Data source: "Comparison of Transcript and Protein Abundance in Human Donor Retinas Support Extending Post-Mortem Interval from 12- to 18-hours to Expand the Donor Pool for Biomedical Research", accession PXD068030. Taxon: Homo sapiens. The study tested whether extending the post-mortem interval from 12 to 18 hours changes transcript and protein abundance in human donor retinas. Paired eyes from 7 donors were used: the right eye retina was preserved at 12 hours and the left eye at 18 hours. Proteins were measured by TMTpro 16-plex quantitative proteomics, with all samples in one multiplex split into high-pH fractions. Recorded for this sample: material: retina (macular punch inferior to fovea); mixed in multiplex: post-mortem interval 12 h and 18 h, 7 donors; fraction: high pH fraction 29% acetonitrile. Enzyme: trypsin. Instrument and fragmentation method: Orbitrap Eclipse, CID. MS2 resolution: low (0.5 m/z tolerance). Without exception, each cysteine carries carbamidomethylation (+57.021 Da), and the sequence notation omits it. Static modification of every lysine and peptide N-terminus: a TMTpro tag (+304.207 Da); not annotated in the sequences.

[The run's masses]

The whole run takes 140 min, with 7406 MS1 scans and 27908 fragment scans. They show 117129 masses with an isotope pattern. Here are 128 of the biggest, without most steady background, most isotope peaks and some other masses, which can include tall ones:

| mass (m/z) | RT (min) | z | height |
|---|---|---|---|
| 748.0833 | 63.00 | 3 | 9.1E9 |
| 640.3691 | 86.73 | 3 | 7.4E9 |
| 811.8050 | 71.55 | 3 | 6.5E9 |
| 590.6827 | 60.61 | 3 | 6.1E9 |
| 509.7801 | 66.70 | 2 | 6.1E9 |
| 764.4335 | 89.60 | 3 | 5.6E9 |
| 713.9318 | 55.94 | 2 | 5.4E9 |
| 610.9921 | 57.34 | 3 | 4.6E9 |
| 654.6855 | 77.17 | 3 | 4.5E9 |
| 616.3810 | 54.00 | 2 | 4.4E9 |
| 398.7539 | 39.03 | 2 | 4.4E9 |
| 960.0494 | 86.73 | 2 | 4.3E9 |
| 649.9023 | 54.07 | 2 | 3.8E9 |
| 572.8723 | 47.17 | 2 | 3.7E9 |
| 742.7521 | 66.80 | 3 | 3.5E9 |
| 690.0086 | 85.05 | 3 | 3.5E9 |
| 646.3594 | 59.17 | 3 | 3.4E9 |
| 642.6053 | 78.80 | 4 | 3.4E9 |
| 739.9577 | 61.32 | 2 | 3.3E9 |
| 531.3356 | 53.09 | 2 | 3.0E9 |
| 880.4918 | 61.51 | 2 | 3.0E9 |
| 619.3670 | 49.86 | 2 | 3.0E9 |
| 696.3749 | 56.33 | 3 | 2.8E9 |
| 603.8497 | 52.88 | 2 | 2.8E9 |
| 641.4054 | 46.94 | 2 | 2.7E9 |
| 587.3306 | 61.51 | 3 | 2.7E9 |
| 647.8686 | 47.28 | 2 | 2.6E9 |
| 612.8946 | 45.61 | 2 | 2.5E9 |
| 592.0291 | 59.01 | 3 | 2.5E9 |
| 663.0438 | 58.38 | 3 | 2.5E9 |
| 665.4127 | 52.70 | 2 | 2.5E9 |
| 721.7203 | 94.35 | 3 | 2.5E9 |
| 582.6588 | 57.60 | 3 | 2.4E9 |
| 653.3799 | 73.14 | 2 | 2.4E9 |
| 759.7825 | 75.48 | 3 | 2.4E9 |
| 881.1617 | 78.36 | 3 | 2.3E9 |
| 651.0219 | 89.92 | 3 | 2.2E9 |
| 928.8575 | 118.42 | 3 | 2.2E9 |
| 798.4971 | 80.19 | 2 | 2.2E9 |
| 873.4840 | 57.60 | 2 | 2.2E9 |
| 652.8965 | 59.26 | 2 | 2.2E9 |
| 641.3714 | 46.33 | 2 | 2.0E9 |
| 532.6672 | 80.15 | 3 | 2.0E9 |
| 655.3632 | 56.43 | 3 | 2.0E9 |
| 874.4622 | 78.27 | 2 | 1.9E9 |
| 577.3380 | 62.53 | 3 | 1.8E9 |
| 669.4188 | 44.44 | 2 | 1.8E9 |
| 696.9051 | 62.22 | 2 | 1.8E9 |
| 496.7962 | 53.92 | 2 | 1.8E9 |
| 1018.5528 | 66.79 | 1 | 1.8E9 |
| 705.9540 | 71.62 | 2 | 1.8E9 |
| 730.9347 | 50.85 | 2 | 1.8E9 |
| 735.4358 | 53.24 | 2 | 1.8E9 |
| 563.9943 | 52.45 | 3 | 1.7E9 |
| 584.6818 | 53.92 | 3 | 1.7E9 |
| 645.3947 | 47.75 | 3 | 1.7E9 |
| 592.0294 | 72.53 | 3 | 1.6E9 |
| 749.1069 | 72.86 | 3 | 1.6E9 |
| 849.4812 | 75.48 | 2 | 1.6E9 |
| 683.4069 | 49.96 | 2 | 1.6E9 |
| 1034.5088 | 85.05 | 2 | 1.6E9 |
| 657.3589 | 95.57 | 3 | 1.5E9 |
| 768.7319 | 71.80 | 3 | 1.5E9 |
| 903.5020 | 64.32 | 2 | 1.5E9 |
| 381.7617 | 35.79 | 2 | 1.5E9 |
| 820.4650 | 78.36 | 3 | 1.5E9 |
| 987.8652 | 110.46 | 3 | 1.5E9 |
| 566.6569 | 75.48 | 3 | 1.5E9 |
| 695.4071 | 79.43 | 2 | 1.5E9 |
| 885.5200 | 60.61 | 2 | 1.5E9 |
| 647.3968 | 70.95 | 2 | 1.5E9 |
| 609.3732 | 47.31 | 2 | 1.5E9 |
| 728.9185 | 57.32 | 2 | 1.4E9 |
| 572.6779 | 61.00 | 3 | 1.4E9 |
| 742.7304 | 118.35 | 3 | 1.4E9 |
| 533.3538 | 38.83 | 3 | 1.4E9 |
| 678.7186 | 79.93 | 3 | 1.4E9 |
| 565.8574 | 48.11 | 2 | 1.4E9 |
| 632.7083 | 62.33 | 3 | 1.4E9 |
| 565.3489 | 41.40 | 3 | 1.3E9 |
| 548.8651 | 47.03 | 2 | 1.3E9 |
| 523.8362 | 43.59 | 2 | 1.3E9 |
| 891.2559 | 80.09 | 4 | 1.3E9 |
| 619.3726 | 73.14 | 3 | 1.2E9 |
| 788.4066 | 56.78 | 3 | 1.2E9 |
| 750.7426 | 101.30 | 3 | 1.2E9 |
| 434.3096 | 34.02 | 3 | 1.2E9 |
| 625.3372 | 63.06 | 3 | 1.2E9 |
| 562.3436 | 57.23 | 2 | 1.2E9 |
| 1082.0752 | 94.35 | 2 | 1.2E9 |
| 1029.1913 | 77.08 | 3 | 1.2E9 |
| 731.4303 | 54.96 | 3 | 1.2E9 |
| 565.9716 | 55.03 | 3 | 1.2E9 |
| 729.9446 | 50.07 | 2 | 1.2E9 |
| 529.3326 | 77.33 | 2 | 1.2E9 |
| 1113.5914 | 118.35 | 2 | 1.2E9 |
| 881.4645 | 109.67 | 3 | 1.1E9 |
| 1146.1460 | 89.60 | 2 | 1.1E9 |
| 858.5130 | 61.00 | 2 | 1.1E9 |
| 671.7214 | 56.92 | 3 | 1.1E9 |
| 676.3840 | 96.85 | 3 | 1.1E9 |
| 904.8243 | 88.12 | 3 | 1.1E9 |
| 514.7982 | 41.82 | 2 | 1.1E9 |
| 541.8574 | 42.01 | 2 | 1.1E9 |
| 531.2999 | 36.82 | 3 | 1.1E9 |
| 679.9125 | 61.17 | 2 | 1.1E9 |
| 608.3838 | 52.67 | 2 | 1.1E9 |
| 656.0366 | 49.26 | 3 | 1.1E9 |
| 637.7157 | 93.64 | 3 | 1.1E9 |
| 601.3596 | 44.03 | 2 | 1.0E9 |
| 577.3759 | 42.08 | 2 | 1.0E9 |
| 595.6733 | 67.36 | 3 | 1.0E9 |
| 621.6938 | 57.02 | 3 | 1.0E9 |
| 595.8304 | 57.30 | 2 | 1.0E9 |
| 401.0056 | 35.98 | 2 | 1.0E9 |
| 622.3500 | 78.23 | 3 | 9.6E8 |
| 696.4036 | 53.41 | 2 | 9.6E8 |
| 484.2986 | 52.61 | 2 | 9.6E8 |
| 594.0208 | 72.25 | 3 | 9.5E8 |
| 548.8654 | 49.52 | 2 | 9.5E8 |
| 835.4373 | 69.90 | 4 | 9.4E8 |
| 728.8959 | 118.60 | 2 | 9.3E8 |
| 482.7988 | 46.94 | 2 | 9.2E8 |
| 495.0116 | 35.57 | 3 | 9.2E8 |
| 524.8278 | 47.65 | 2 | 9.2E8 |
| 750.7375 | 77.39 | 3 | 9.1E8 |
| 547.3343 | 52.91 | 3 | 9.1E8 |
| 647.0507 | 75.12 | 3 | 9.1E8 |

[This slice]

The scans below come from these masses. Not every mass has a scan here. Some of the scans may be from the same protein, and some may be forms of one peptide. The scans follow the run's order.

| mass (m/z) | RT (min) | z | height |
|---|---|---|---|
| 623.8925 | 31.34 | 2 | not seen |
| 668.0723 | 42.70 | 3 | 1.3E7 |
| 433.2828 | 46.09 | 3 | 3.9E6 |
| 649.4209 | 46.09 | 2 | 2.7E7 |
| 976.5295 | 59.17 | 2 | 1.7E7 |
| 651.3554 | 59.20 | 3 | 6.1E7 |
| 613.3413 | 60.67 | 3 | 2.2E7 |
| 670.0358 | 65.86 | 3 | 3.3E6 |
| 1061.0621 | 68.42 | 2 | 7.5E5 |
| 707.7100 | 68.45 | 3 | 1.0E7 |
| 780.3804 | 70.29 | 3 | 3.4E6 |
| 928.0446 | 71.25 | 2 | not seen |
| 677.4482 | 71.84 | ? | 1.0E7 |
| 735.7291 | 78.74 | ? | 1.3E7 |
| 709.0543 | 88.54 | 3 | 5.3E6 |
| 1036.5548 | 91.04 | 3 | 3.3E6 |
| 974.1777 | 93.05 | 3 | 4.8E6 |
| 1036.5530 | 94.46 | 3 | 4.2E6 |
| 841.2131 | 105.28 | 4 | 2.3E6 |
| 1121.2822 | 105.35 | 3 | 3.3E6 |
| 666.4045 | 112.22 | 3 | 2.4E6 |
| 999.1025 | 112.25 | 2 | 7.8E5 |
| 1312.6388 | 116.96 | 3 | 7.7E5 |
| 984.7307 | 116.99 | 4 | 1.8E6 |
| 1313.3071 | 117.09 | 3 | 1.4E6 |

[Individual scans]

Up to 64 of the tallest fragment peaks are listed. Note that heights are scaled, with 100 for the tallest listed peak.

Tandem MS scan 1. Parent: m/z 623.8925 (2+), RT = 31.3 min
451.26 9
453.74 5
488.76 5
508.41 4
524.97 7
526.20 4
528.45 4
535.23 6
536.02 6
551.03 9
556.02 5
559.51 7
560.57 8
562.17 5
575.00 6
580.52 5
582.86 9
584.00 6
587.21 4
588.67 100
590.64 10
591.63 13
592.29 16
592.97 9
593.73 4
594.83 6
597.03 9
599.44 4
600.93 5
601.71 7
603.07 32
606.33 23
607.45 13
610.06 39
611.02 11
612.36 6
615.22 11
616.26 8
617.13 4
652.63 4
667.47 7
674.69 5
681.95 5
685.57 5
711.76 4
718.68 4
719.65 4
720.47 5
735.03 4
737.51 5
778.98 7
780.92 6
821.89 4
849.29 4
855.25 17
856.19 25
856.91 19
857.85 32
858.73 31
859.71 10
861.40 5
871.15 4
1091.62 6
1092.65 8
Annotation: none
Peptide: unassigned

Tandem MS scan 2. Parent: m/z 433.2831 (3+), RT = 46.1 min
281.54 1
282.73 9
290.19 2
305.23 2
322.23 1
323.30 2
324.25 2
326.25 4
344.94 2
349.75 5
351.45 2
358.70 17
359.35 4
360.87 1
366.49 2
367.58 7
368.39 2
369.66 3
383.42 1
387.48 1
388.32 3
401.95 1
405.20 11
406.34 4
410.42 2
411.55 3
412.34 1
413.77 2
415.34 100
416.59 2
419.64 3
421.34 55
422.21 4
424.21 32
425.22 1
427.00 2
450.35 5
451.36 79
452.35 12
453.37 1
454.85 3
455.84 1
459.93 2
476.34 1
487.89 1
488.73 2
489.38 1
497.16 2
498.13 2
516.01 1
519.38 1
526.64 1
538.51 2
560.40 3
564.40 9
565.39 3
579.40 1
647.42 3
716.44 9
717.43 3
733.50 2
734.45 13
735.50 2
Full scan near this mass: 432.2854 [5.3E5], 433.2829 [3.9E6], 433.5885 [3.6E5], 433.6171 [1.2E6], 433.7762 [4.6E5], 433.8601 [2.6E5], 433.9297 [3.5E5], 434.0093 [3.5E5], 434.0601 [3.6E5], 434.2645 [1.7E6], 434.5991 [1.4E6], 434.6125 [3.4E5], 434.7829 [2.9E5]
Annotation: 451.36 -> y1; 564.40 -> y2; 282.73 -> y2++; 326.25 -> y3++; 405.20 -> y5++; 560.40 -> b3; 647.42 -> b4; 324.25 -> b4++; 734.45 -> b5; 424.21 -> b6++; 716.44 -> b5-H2O; 358.70 -> b5-H2O++; 415.34 -> b6-H2O++; 452.35 -> y1 iso1; 565.39 -> y2 iso1; 717.43 -> b5-H2O iso1; 735.50 -> b5 iso1
Peptide: AIASSLK
Estimated confidence: 99%
Source protein: ATP synthase peripheral stalk subunit d, mitochondrial (ATP5PD, O75947)

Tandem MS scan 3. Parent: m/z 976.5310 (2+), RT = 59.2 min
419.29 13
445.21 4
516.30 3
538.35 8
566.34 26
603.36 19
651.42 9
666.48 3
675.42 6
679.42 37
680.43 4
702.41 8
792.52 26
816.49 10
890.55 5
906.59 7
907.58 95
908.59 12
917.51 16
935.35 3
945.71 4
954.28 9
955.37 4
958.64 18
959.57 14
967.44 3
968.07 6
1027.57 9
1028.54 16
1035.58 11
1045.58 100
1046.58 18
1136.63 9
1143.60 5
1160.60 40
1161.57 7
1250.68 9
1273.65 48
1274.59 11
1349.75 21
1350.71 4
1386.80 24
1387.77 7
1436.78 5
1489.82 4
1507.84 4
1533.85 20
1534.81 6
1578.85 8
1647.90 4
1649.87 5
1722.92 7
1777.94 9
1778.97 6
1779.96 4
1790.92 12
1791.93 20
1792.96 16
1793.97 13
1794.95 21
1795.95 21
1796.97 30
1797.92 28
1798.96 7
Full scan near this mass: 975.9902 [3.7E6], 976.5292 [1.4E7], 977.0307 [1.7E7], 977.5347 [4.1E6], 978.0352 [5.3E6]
Annotation: 445.21 -> y4; 516.30 -> y5; 603.36 -> y6; 702.41 -> y7; 816.49 -> y8; 917.51 -> y9; 1045.58 -> y10; 1160.60 -> y11; 1273.65 -> y12; 1386.80 -> y13; 1533.85 -> y14; 419.29 -> b1; 566.34 -> b2; 679.42 -> b3; 792.52 -> b4; 907.58 -> b5; 1035.58 -> b6; 1136.63 -> b7; 1250.68 -> b8; 1349.75 -> b9; 1436.78 -> b10; 1507.84 -> b11; 1578.85 -> b12; 1649.87 -> b13; 1777.94 -> b14; 1027.57 -> y10-H2O; 1028.54 -> y10-NH3; 1143.60 -> y11-NH3; 890.55 -> b5-NH3; 1489.82 -> b11-H2O; 538.35 -> a2; 651.42 -> a3; 680.43 -> b3 iso1; 908.59 -> b5 iso1; 1046.58 -> y10 iso1; 1161.57 -> y11 iso1; 1274.59 -> y12 iso1; 1350.71 -> b9 iso1; 1387.77 -> y13 iso1; 1534.81 -> y14 iso1; 1778.97 -> b14 iso1
Peptide: NFILDQTNVSAAAQR
Estimated confidence: 99%
Source protein: Heterogeneous nuclear ribonucleoprotein U (HNRNPU, Q00839)

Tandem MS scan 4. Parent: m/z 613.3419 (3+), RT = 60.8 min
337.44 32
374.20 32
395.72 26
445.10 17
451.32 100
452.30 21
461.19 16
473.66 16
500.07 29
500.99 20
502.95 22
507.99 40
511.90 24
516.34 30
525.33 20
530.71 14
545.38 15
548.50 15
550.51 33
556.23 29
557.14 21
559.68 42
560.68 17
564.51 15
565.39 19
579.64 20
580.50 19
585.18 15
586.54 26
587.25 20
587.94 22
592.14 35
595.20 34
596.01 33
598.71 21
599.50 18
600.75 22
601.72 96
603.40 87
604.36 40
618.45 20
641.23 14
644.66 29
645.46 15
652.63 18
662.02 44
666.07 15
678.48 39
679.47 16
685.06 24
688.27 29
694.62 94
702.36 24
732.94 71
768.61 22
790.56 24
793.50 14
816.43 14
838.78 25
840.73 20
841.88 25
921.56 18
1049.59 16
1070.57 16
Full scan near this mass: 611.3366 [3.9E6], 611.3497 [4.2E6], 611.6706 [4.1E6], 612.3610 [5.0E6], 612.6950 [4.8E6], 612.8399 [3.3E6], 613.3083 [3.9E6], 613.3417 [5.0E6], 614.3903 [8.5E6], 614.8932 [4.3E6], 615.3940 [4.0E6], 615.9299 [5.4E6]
Compared with scan 3, this peptide measures about 114.04 Da lighter. The peaks in common include that scan's y4, y5, y6, y7 and y8. Moved by the same mass: scan 3's b3 to 565.39 (b2 here), b4 to 678.48 (b3 here), b5 to 793.50 (b4 here), b6 to 921.56 (b5 here).
Annotation: 374.20 -> y3; 445.10 -> y4; 516.34 -> y5; 603.40 -> y6; 702.36 -> y7; 816.43 -> y8; 565.39 -> b2; 678.48 -> b3; 793.50 -> b4; 921.56 -> b5; 618.45 -> b8++; 662.02 -> b9++; 732.94 -> b11++; 768.61 -> b12++; 604.36 -> y6 iso1; 679.47 -> b3 iso1
Peptide: FILDQTNVSAAAQR
Estimated confidence: 99%
Source protein: Heterogeneous nuclear ribonucleoprotein U (HNRNPU, Q00839)

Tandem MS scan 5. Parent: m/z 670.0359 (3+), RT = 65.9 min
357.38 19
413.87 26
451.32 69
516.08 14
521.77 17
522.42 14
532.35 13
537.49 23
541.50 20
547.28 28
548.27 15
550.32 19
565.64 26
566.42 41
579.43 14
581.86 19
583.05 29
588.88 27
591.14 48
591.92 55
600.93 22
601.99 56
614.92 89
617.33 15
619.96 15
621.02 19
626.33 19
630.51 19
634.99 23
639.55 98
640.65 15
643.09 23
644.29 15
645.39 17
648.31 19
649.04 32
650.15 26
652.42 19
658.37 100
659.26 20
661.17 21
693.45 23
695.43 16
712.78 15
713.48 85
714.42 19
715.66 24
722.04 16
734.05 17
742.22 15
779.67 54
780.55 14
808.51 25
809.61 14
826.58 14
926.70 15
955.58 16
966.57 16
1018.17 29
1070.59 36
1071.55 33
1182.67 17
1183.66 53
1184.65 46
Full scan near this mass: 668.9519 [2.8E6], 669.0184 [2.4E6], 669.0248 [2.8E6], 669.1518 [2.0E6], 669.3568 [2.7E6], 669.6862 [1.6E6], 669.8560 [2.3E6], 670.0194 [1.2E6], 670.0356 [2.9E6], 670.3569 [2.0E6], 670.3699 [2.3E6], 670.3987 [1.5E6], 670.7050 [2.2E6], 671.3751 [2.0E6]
Annotation: 451.32 -> y1; 566.42 -> y2; 713.48 -> y3; 357.38 -> y3++; 826.58 -> y4; 413.87 -> y4++; 521.77 -> y6++; 600.93 -> y8++; 695.43 -> b3; 808.51 -> b4; 966.57 -> b6; 541.50 -> b7++; 1182.67 -> b8; 591.92 -> b8++; 722.04 -> b10++; 779.67 -> b11++; 583.05 -> b8-H2O++; 639.55 -> b9-H2O++; 648.31 -> b9++ or y9-H2O++; 714.42 -> y3 iso1; 809.61 -> b4 iso1
Peptide: YNILGTN(+0.98)TIM(+15.99)DK
Estimated confidence: 95%
Source protein: Heterogeneous nuclear ribonucleoprotein U (HNRNPU, Q00839)

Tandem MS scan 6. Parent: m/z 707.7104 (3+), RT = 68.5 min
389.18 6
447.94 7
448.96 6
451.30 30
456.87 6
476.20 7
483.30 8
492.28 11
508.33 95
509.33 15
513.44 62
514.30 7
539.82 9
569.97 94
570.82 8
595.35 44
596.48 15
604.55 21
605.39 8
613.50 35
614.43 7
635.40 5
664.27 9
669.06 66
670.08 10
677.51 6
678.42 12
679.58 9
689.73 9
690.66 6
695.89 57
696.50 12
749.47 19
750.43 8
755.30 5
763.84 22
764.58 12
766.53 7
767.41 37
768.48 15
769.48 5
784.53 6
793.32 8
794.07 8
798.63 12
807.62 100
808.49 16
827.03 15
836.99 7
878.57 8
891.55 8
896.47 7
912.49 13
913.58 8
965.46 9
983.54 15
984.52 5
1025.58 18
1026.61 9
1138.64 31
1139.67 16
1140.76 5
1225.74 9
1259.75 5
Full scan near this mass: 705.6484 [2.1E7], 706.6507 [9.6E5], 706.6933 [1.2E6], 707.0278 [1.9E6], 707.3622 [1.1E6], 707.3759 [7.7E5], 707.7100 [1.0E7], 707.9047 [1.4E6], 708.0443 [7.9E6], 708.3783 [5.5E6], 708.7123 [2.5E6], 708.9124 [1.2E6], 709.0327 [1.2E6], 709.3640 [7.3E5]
Annotation: 451.30 -> y1; 508.33 -> y2; 595.35 -> y3; 767.41 -> y5; 896.47 -> y6; 983.54 -> y7; 492.28 -> y7++; 678.42 -> b3; 912.49 -> b5; 1025.58 -> b6; 513.44 -> b6++; 1138.64 -> b7; 569.97 -> b7++; 1225.74 -> b8; 613.50 -> b8++; 763.84 -> b11++; 807.62 -> b12++; 635.40 -> y4-NH3; 749.47 -> y5-H2O; 965.46 -> y7-H2O; 483.30 -> y7-H2O++; 539.82 -> y8-H2O++; 604.55 -> b8-H2O++; 669.06 -> b9-H2O++; 798.63 -> b12-H2O++; 827.03 -> b13-H2O++; 509.33 -> y2 iso1; 596.48 -> y3 iso1; 768.48 -> y5 iso1; 913.58 -> b5 iso1; 984.52 -> y7 iso1; 1026.61 -> b6 iso1; 1139.67 -> b7 iso1
Peptide: CNVSFLLSEDGSGK
Estimated confidence: 99%
Source protein: Hexokinase-1 (HK1, P19367)

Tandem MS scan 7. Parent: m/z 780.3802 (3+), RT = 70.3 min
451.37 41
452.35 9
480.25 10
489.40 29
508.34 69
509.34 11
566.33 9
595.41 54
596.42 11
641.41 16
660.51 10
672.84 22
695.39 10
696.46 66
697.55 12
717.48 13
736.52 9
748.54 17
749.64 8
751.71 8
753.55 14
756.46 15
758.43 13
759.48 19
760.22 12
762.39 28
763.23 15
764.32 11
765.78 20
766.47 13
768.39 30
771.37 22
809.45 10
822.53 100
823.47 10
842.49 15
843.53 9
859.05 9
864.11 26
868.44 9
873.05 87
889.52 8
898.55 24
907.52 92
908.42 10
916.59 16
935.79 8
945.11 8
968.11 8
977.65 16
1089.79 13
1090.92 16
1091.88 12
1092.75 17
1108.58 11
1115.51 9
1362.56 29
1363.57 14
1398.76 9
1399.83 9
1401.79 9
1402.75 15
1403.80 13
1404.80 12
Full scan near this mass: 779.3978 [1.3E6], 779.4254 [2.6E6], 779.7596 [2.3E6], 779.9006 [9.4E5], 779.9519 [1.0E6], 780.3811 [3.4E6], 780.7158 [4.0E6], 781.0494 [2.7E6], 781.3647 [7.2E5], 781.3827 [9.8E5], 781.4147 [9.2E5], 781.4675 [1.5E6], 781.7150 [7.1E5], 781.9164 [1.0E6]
Annotation: 451.37 -> y1; 508.34 -> y2; 595.41 -> y3; 696.46 -> y4; 809.45 -> y5; 977.65 -> y7; 489.40 -> y7++; 736.52 -> y11++; 868.44 -> b4; 1115.51 -> b6; 1362.56 -> b8; 765.78 -> b10++; 822.53 -> b11++; 873.05 -> b12++; 945.11 -> b14++; 672.84 -> b8-H2O++; 864.11 -> b12-H2O++; 907.52 -> b13-H2O++; 452.35 -> y1 iso1; 509.34 -> y2 iso1; 596.42 -> y3 iso1; 697.55 -> y4 iso1; 1363.57 -> b8 iso1
Peptide: WDDFSCSCPALTSGK
Estimated confidence: 98%
Source protein: Protein crumbs homolog 1 (CRB1, P82279)

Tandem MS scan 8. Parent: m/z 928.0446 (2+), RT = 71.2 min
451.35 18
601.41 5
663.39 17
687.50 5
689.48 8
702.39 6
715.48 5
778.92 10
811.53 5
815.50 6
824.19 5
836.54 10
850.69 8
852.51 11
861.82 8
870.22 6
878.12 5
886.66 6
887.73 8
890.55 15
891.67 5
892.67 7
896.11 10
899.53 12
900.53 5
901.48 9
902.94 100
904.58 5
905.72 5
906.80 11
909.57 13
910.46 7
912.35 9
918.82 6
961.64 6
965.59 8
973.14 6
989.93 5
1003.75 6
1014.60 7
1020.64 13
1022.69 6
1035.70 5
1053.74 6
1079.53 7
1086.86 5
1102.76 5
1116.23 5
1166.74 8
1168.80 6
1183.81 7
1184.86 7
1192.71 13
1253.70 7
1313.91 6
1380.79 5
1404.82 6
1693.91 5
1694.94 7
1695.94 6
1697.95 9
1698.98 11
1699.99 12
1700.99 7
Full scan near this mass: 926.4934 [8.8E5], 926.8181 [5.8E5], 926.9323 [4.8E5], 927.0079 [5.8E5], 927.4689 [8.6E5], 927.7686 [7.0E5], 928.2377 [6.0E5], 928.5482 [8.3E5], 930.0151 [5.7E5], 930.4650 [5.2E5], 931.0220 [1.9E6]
Annotation: 451.35 -> y1; 663.39 -> y3; 890.55 -> y6; 1003.75 -> y7; 1166.74 -> y8; 689.48 -> b4; 852.51 -> b5; 965.59 -> b6; 1022.69 -> b7; 1079.53 -> b8; 1192.71 -> b9; 1404.82 -> b11; 815.50 -> y5-H2O; 891.67 -> y6 iso1
Peptide: GDVIYIGGLPDK
Estimated confidence: 99%
Source protein: Protein crumbs homolog 1 (CRB1, P82279)

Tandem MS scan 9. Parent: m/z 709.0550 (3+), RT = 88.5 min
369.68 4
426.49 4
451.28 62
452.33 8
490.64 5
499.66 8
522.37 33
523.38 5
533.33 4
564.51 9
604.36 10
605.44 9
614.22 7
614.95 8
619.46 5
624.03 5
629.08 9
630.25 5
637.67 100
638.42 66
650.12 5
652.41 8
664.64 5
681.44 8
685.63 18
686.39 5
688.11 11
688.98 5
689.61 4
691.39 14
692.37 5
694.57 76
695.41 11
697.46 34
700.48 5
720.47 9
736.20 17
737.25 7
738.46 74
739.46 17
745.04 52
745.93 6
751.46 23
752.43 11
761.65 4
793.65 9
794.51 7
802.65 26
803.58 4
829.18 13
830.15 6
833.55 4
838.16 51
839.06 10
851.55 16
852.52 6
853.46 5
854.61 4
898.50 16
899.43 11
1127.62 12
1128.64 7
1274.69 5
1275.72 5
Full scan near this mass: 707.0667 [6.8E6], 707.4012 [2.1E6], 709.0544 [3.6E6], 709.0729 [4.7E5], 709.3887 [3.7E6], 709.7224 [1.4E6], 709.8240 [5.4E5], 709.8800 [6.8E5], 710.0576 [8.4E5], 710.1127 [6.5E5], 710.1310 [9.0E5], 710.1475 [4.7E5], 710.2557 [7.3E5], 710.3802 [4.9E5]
Annotation: 451.28 -> y1; 522.37 -> y2; 738.46 -> y4; 851.55 -> y5; 499.66 -> y6++; 688.11 -> y9++; 761.65 -> y10++; 533.33 -> b2; 604.36 -> b3; 751.46 -> b4; 898.50 -> b5; 1127.62 -> b7; 564.51 -> b7++; 1274.69 -> b8; 637.67 -> b8++; 694.57 -> b9++; 745.04 -> b10++; 802.65 -> b11++; 838.16 -> b12++; 619.46 -> y3-H2O; 720.47 -> y4-H2O; 833.55 -> y5-H2O; 629.08 -> b8-H2O++; 685.63 -> b9-H2O++; 736.20 -> b10-H2O++; 793.65 -> b11-H2O++; 829.18 -> b12-H2O++; 452.33 -> y1 iso1; 523.38 -> y2 iso1; 739.46 -> y4 iso1; 752.43 -> b4 iso1; 852.52 -> y5 iso1; 899.43 -> b5 iso1; 1128.64 -> b7 iso1; 1275.72 -> b8 iso1
Peptide: EVAFFNN(+0.98)FLTDAK
Estimated confidence: 55%
Next best: EVAFFN(+0.98)NFLTDAK (prob. 40%)
Too few site-determining ions to place the modification firmly.
Source protein: Serrate RNA effector molecule homolog (SRRT, Q9BXP5)

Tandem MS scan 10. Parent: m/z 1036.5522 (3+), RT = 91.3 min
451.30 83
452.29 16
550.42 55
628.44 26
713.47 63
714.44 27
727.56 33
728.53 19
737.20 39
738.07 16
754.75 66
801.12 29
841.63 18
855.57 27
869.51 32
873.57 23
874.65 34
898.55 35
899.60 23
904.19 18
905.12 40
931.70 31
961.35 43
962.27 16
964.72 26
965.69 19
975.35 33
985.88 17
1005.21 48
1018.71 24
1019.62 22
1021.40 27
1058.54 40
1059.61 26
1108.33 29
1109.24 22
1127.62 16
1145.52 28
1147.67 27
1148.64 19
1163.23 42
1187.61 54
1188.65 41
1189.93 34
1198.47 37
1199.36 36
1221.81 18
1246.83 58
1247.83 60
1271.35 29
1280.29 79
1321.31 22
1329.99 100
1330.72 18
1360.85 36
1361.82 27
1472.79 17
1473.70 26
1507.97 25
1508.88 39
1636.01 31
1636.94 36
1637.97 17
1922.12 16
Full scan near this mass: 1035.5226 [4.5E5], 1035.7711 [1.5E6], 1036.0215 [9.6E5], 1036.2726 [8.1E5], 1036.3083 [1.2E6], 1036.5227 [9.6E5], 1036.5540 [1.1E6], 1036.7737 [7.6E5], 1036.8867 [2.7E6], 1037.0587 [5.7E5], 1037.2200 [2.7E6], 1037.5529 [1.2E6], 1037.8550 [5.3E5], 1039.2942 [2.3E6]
Annotation: 451.30 -> y1; 550.42 -> y2; 713.47 -> y3; 841.63 -> y5; 898.55 -> y6; 1058.54 -> y7; 1187.61 -> y8; 628.44 -> b3; 727.56 -> b4; 855.57 -> b5; 1018.71 -> b6; 1147.67 -> b7; 1246.83 -> b8; 1360.85 -> b9; 1507.97 -> b10; 1636.01 -> b11; 904.19 -> b13++; 452.29 -> y1 iso1; 714.44 -> y3 iso1; 728.53 -> b4 iso1; 899.60 -> y6 iso1; 1059.61 -> y7 iso1; 1148.64 -> b7 iso1; 1188.65 -> y8 iso1; 1361.82 -> b9 iso1; 1636.94 -> b11 iso1
Peptide: PLIVQYEVNFQNGIECGGAYVK at M+1
Estimated confidence: 90%

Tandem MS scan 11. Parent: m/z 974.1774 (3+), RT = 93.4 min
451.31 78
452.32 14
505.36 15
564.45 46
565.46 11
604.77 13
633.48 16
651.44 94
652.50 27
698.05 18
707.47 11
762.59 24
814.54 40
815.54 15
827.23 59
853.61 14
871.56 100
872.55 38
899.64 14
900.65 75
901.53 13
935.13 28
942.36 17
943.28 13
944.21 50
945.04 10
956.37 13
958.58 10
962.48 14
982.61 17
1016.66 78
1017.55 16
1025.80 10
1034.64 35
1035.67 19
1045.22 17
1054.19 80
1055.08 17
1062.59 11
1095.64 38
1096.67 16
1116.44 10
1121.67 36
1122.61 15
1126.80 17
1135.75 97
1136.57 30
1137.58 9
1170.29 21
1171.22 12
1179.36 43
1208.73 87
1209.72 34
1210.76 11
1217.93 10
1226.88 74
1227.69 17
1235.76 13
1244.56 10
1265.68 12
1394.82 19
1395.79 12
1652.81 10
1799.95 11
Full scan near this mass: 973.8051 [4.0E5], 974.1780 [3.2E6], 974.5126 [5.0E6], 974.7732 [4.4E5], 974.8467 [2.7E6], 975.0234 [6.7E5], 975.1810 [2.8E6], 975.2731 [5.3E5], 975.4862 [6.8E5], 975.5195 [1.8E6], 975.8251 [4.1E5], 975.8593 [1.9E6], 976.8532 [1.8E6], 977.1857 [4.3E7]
Annotation: 451.31 -> y1; 564.45 -> y2; 651.44 -> y3; 814.54 -> y4; 871.56 -> y5; 1034.64 -> y6; 1121.67 -> y7; 505.36 -> b2; 707.47 -> b4; 982.61 -> b7; 1095.64 -> b8; 1394.82 -> b11; 698.05 -> b11++; 762.59 -> b12++; 1652.81 -> b13; 827.23 -> b13++; 1799.95 -> b14; 900.65 -> b14++; 944.21 -> b15++; 1025.80 -> b16++; 1054.19 -> b17++; 1135.75 -> b18++; 1179.36 -> b19++; 1235.76 -> b20++; 853.61 -> y5-H2O; 935.13 -> b15-H2O++; 1016.66 -> b16-H2O++; 1045.22 -> b17-H2O++; 1126.80 -> b18-H2O++; 1170.29 -> b19-H2O++; 1226.88 -> b20-H2O++; 633.48 -> b10++ or y3-H2O; 1208.73 -> b9 or y19++; 452.32 -> y1 iso1; 565.46 -> y2 iso1; 652.50 -> y3 iso1; 815.54 -> y4 iso1; 872.55 -> y5 iso1; 1096.67 -> b8 iso1; 1122.61 -> y7 iso1; 1395.79 -> b11 iso1
Peptide: SLTTSGMLLGEEEFSYGYSLK
Estimated confidence: 99%
Source protein: Heterogeneous nuclear ribonucleoprotein U (HNRNPU, Q00839)

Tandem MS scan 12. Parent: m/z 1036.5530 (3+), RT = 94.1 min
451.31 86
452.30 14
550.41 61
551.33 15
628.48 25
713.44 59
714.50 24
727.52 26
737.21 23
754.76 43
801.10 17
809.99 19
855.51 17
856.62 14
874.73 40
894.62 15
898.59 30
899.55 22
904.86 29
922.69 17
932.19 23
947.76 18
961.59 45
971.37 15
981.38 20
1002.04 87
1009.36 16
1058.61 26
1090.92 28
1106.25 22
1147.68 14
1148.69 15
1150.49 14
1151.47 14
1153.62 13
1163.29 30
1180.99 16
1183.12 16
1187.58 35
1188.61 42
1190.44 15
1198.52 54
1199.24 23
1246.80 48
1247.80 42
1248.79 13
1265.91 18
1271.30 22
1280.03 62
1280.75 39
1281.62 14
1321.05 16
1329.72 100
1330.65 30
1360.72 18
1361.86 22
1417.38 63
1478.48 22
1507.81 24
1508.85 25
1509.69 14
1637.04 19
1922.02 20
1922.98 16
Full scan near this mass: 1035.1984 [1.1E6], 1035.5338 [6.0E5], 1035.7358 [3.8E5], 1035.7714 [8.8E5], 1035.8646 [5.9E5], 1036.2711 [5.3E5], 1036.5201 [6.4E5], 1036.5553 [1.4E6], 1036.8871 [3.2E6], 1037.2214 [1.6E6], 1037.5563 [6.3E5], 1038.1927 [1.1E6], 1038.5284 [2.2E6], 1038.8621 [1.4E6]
Annotation: 451.31 -> y1; 550.41 -> y2; 713.44 -> y3; 898.59 -> y6; 1058.61 -> y7; 1187.58 -> y8; 1190.44 -> y18++; 628.48 -> b3; 727.52 -> b4; 855.51 -> b5; 1147.68 -> b7; 1246.80 -> b8; 1360.72 -> b9; 1507.81 -> b10; 1188.61 -> b19-H2O++; 452.30 -> y1 iso1; 551.33 -> y2 iso1; 714.50 -> y3 iso1; 899.55 -> y6 iso1; 1247.80 -> b8 iso1; 1508.85 -> b10 iso1
Peptide: PLIVQYEVNFQNGIECGGAYVK at M+1
Estimated confidence: 90%

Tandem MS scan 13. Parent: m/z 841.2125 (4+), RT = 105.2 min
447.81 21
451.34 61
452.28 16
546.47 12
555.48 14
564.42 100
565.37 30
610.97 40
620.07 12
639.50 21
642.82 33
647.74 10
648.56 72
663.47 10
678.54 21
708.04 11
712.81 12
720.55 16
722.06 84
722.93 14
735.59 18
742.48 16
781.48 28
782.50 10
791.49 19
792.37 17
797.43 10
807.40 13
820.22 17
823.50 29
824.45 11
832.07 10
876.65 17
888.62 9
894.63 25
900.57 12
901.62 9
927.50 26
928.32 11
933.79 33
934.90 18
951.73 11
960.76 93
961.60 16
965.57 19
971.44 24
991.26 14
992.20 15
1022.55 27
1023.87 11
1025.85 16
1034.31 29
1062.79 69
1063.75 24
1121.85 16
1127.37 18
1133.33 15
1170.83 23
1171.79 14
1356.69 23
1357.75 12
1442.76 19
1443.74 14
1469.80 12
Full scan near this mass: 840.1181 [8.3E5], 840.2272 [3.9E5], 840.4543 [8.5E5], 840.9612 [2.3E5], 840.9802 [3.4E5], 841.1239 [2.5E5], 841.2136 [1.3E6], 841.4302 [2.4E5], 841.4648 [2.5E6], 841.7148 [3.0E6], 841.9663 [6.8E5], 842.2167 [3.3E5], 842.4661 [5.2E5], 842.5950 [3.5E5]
Annotation: 451.34 -> y1; 564.42 -> y2; 663.47 -> y3; 720.55 -> y4; 960.76 -> y15++; 1034.31 -> y16++; 1062.79 -> y17++; 1127.37 -> y18++; 1170.83 -> y19++; 781.48 -> b4; 894.63 -> b5; 1022.55 -> b6; 1442.76 -> b10; 722.06 -> b10++; 820.22 -> b12++; 876.65 -> b13++; 951.73 -> y15-H2O++; 1133.33 -> b18-H2O++; 648.56 -> b9++ or b3-H2O; 452.28 -> y1 iso1; 782.50 -> b4 iso1; 1443.74 -> b10 iso1
Peptide: IFTDLQSEGFPVIETSTLTEEGVIK
Estimated confidence: 99%
Source protein: GTP-binding protein 4 (GTPBP4, Q9BZE4)

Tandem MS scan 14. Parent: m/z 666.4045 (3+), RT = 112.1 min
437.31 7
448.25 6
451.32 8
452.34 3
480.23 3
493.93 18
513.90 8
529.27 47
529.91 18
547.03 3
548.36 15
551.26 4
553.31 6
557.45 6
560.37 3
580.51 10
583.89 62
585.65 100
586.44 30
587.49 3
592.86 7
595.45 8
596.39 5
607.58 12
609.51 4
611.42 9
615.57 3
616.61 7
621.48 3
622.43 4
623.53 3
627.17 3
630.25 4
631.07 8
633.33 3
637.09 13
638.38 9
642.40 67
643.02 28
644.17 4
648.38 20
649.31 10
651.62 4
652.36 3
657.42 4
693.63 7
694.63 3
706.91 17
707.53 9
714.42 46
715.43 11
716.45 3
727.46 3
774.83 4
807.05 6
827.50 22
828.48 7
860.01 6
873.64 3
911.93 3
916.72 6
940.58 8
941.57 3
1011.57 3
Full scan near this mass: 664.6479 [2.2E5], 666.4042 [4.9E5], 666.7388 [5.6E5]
Annotation: 714.42 -> y6; 827.50 -> y7; 940.58 -> y8; 1011.57 -> y9; 560.37 -> b3; 873.64 -> b6; 493.93 -> b7++; 529.27 -> b8++; 642.40 -> b10++; 706.91 -> b11++; 585.65 -> y5 or b9++; 715.43 -> y6 iso1; 828.48 -> y7 iso1; 941.57 -> y8 iso1
Peptide: AALLAELALLEPEALR
Estimated confidence: 99%
Source protein: UDP-N-acetylhexosamine pyrophosphorylase-like protein 1 (UAP1L1, Q3KQV9)

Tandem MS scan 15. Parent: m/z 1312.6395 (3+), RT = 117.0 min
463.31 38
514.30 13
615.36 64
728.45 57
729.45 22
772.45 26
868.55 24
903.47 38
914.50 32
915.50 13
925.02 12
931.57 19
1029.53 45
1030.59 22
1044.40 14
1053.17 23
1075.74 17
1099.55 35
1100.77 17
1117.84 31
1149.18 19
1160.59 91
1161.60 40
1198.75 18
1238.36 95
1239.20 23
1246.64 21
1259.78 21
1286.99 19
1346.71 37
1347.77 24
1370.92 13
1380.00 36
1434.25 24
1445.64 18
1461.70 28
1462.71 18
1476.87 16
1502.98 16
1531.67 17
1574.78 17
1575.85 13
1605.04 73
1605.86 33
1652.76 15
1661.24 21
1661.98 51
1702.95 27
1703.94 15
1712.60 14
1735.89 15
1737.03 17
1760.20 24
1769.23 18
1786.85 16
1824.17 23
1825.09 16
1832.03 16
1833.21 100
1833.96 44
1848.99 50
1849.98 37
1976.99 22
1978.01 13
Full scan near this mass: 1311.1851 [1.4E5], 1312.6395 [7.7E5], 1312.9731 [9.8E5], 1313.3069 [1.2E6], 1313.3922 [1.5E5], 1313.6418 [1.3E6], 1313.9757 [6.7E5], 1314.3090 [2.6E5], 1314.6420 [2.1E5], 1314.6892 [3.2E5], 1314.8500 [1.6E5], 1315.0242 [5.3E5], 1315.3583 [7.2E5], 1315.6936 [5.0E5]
Annotation: 514.30 -> y4; 615.36 -> y5; 728.45 -> y6; 914.50 -> y7; 1029.53 -> y8; 1160.59 -> y9; 1259.78 -> y10; 1346.71 -> y11; 1461.70 -> y12; 1574.78 -> y13; 1702.95 -> y14; 463.31 -> b2; 772.45 -> b5; 903.47 -> b6; 1099.55 -> b8; 1246.64 -> b9; 1476.87 -> b11; 1735.89 -> b13; 868.55 -> b13++; 1848.99 -> b14; 925.02 -> b14++; 1976.99 -> b15; 1053.17 -> b16++; 1117.84 -> b17++; 1238.36 -> b19++; 1605.04 -> b25++; 1661.24 -> b26++; 1769.23 -> b28++; 1833.21 -> b29++; 1380.00 -> b22-H2O++; 1502.98 -> b24-H2O++; 1824.17 -> b29-H2O++; 1044.40 -> y17++ or b16-H2O++; 729.45 -> y6 iso1; 915.50 -> y7 iso1; 1030.59 -> y8 iso1; 1161.60 -> y9 iso1; 1462.71 -> y12 iso1; 1575.85 -> y13 iso1; 1703.94 -> y14 iso1; 1737.03 -> b13 iso1; 1849.98 -> b14 iso1; 1978.01 -> b15 iso1
Peptide: GTPPDMPVFTEQMIQQEQLDSVMDWLTNQPR
Estimated confidence: 99%
Source protein: Isoform 2 of BOS complex subunit NCLN (NCLN, Q969V3-2)

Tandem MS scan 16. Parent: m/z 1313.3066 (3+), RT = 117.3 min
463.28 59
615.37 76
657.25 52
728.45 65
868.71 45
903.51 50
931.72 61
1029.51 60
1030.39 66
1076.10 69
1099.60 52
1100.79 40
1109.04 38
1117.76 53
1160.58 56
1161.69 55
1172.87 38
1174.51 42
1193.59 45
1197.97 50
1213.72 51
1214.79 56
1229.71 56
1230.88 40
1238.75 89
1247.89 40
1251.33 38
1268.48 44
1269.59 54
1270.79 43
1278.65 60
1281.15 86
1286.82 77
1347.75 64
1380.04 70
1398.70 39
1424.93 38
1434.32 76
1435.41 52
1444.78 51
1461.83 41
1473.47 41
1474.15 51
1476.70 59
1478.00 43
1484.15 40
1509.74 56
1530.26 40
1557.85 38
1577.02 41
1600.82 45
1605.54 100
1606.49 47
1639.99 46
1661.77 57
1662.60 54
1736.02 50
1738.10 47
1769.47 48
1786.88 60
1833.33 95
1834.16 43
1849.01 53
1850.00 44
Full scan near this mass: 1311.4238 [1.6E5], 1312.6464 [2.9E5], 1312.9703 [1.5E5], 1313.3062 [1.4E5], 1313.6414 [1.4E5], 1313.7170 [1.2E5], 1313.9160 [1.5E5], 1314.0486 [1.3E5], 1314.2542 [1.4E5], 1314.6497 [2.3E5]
Annotation: 615.37 -> y5; 728.45 -> y6; 1029.51 -> y8; 1160.58 -> y9; 1461.83 -> y12; 463.28 -> b2; 903.51 -> b6; 1099.60 -> b8; 1347.75 -> b10; 1476.70 -> b11; 1849.01 -> b14; 1117.76 -> b17++; 1661.77 -> b26++; 1833.33 -> b29++; 1100.79 -> b8 iso1; 1850.00 -> b14 iso1
Peptide: GTPPDMPVFTEQMIQQEQLDSVMDWLTNQPR at M+2
Estimated confidence: 75%
Next best: none of these (prob. 25%)
Source protein: Isoform 2 of BOS complex subunit NCLN (NCLN, Q969V3-2), if the peptide is right

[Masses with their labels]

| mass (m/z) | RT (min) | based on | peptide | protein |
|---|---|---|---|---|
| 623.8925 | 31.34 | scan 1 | unassigned | - |
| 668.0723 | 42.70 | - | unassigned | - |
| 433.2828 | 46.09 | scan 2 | AIASSLK | ATP5PD |
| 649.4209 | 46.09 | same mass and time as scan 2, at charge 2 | AIASSLK | ATP5PD |
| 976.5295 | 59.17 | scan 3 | NFILDQTNVSAAAQR | HNRNPU |
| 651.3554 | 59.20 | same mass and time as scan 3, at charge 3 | NFILDQTNVSAAAQR | HNRNPU |
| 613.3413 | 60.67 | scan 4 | FILDQTNVSAAAQR | HNRNPU |
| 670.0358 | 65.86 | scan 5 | YNILGTN(+0.98)TIM(+15.99)DK | HNRNPU |
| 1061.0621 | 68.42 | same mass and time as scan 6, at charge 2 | CNVSFLLSEDGSGK | HK1 |
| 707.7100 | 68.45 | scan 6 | CNVSFLLSEDGSGK | HK1 |
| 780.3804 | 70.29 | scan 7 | WDDFSCSCPALTSGK | CRB1 |
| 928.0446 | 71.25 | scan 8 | GDVIYIGGLPDK | CRB1 |
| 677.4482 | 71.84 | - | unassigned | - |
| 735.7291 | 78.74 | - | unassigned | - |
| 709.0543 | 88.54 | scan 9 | EVAFFNN(+0.98)FLTDAK (site uncertain) | SRRT |
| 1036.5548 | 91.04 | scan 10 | PLIVQYEVNFQNGIECGGAYVK at M+1 | - |
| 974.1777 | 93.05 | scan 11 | SLTTSGMLLGEEEFSYGYSLK | HNRNPU |
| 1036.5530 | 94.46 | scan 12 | PLIVQYEVNFQNGIECGGAYVK at M+1 | - |
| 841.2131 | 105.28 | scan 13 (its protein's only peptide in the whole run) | IFTDLQSEGFPVIETSTLTEEGVIK | GTPBP4 (rests on one peptide) |
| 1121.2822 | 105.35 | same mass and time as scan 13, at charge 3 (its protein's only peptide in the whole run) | IFTDLQSEGFPVIETSTLTEEGVIK | GTPBP4 (rests on one peptide) |
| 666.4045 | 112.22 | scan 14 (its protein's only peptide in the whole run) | AALLAELALLEPEALR | UAP1L1 (rests on one peptide) |
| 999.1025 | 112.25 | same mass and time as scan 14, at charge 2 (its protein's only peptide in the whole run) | AALLAELALLEPEALR | UAP1L1 (rests on one peptide) |
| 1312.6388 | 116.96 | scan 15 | GTPPDMPVFTEQMIQQEQLDSVMDWLTNQPR | NCLN |
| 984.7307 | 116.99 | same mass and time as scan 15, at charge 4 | GTPPDMPVFTEQMIQQEQLDSVMDWLTNQPR | NCLN |
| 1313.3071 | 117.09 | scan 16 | GTPPDMPVFTEQMIQQEQLDSVMDWLTNQPR at M+2 (uncertain) | NCLN, if the peptide is right |

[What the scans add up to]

- Scans 3, 4, 5 and 11: 4 peptides of Heterogeneous nuclear ribonucleoprotein U (HNRNPU, Q00839). These scans cover residues 364-384, 525-536 and 576-590 of its 825 residues.
- Scans 7 and 8: 2 peptides of Protein crumbs homolog 1 (CRB1, P82279). These scans cover residues 827-838 and 906-920 of its 1406 residues.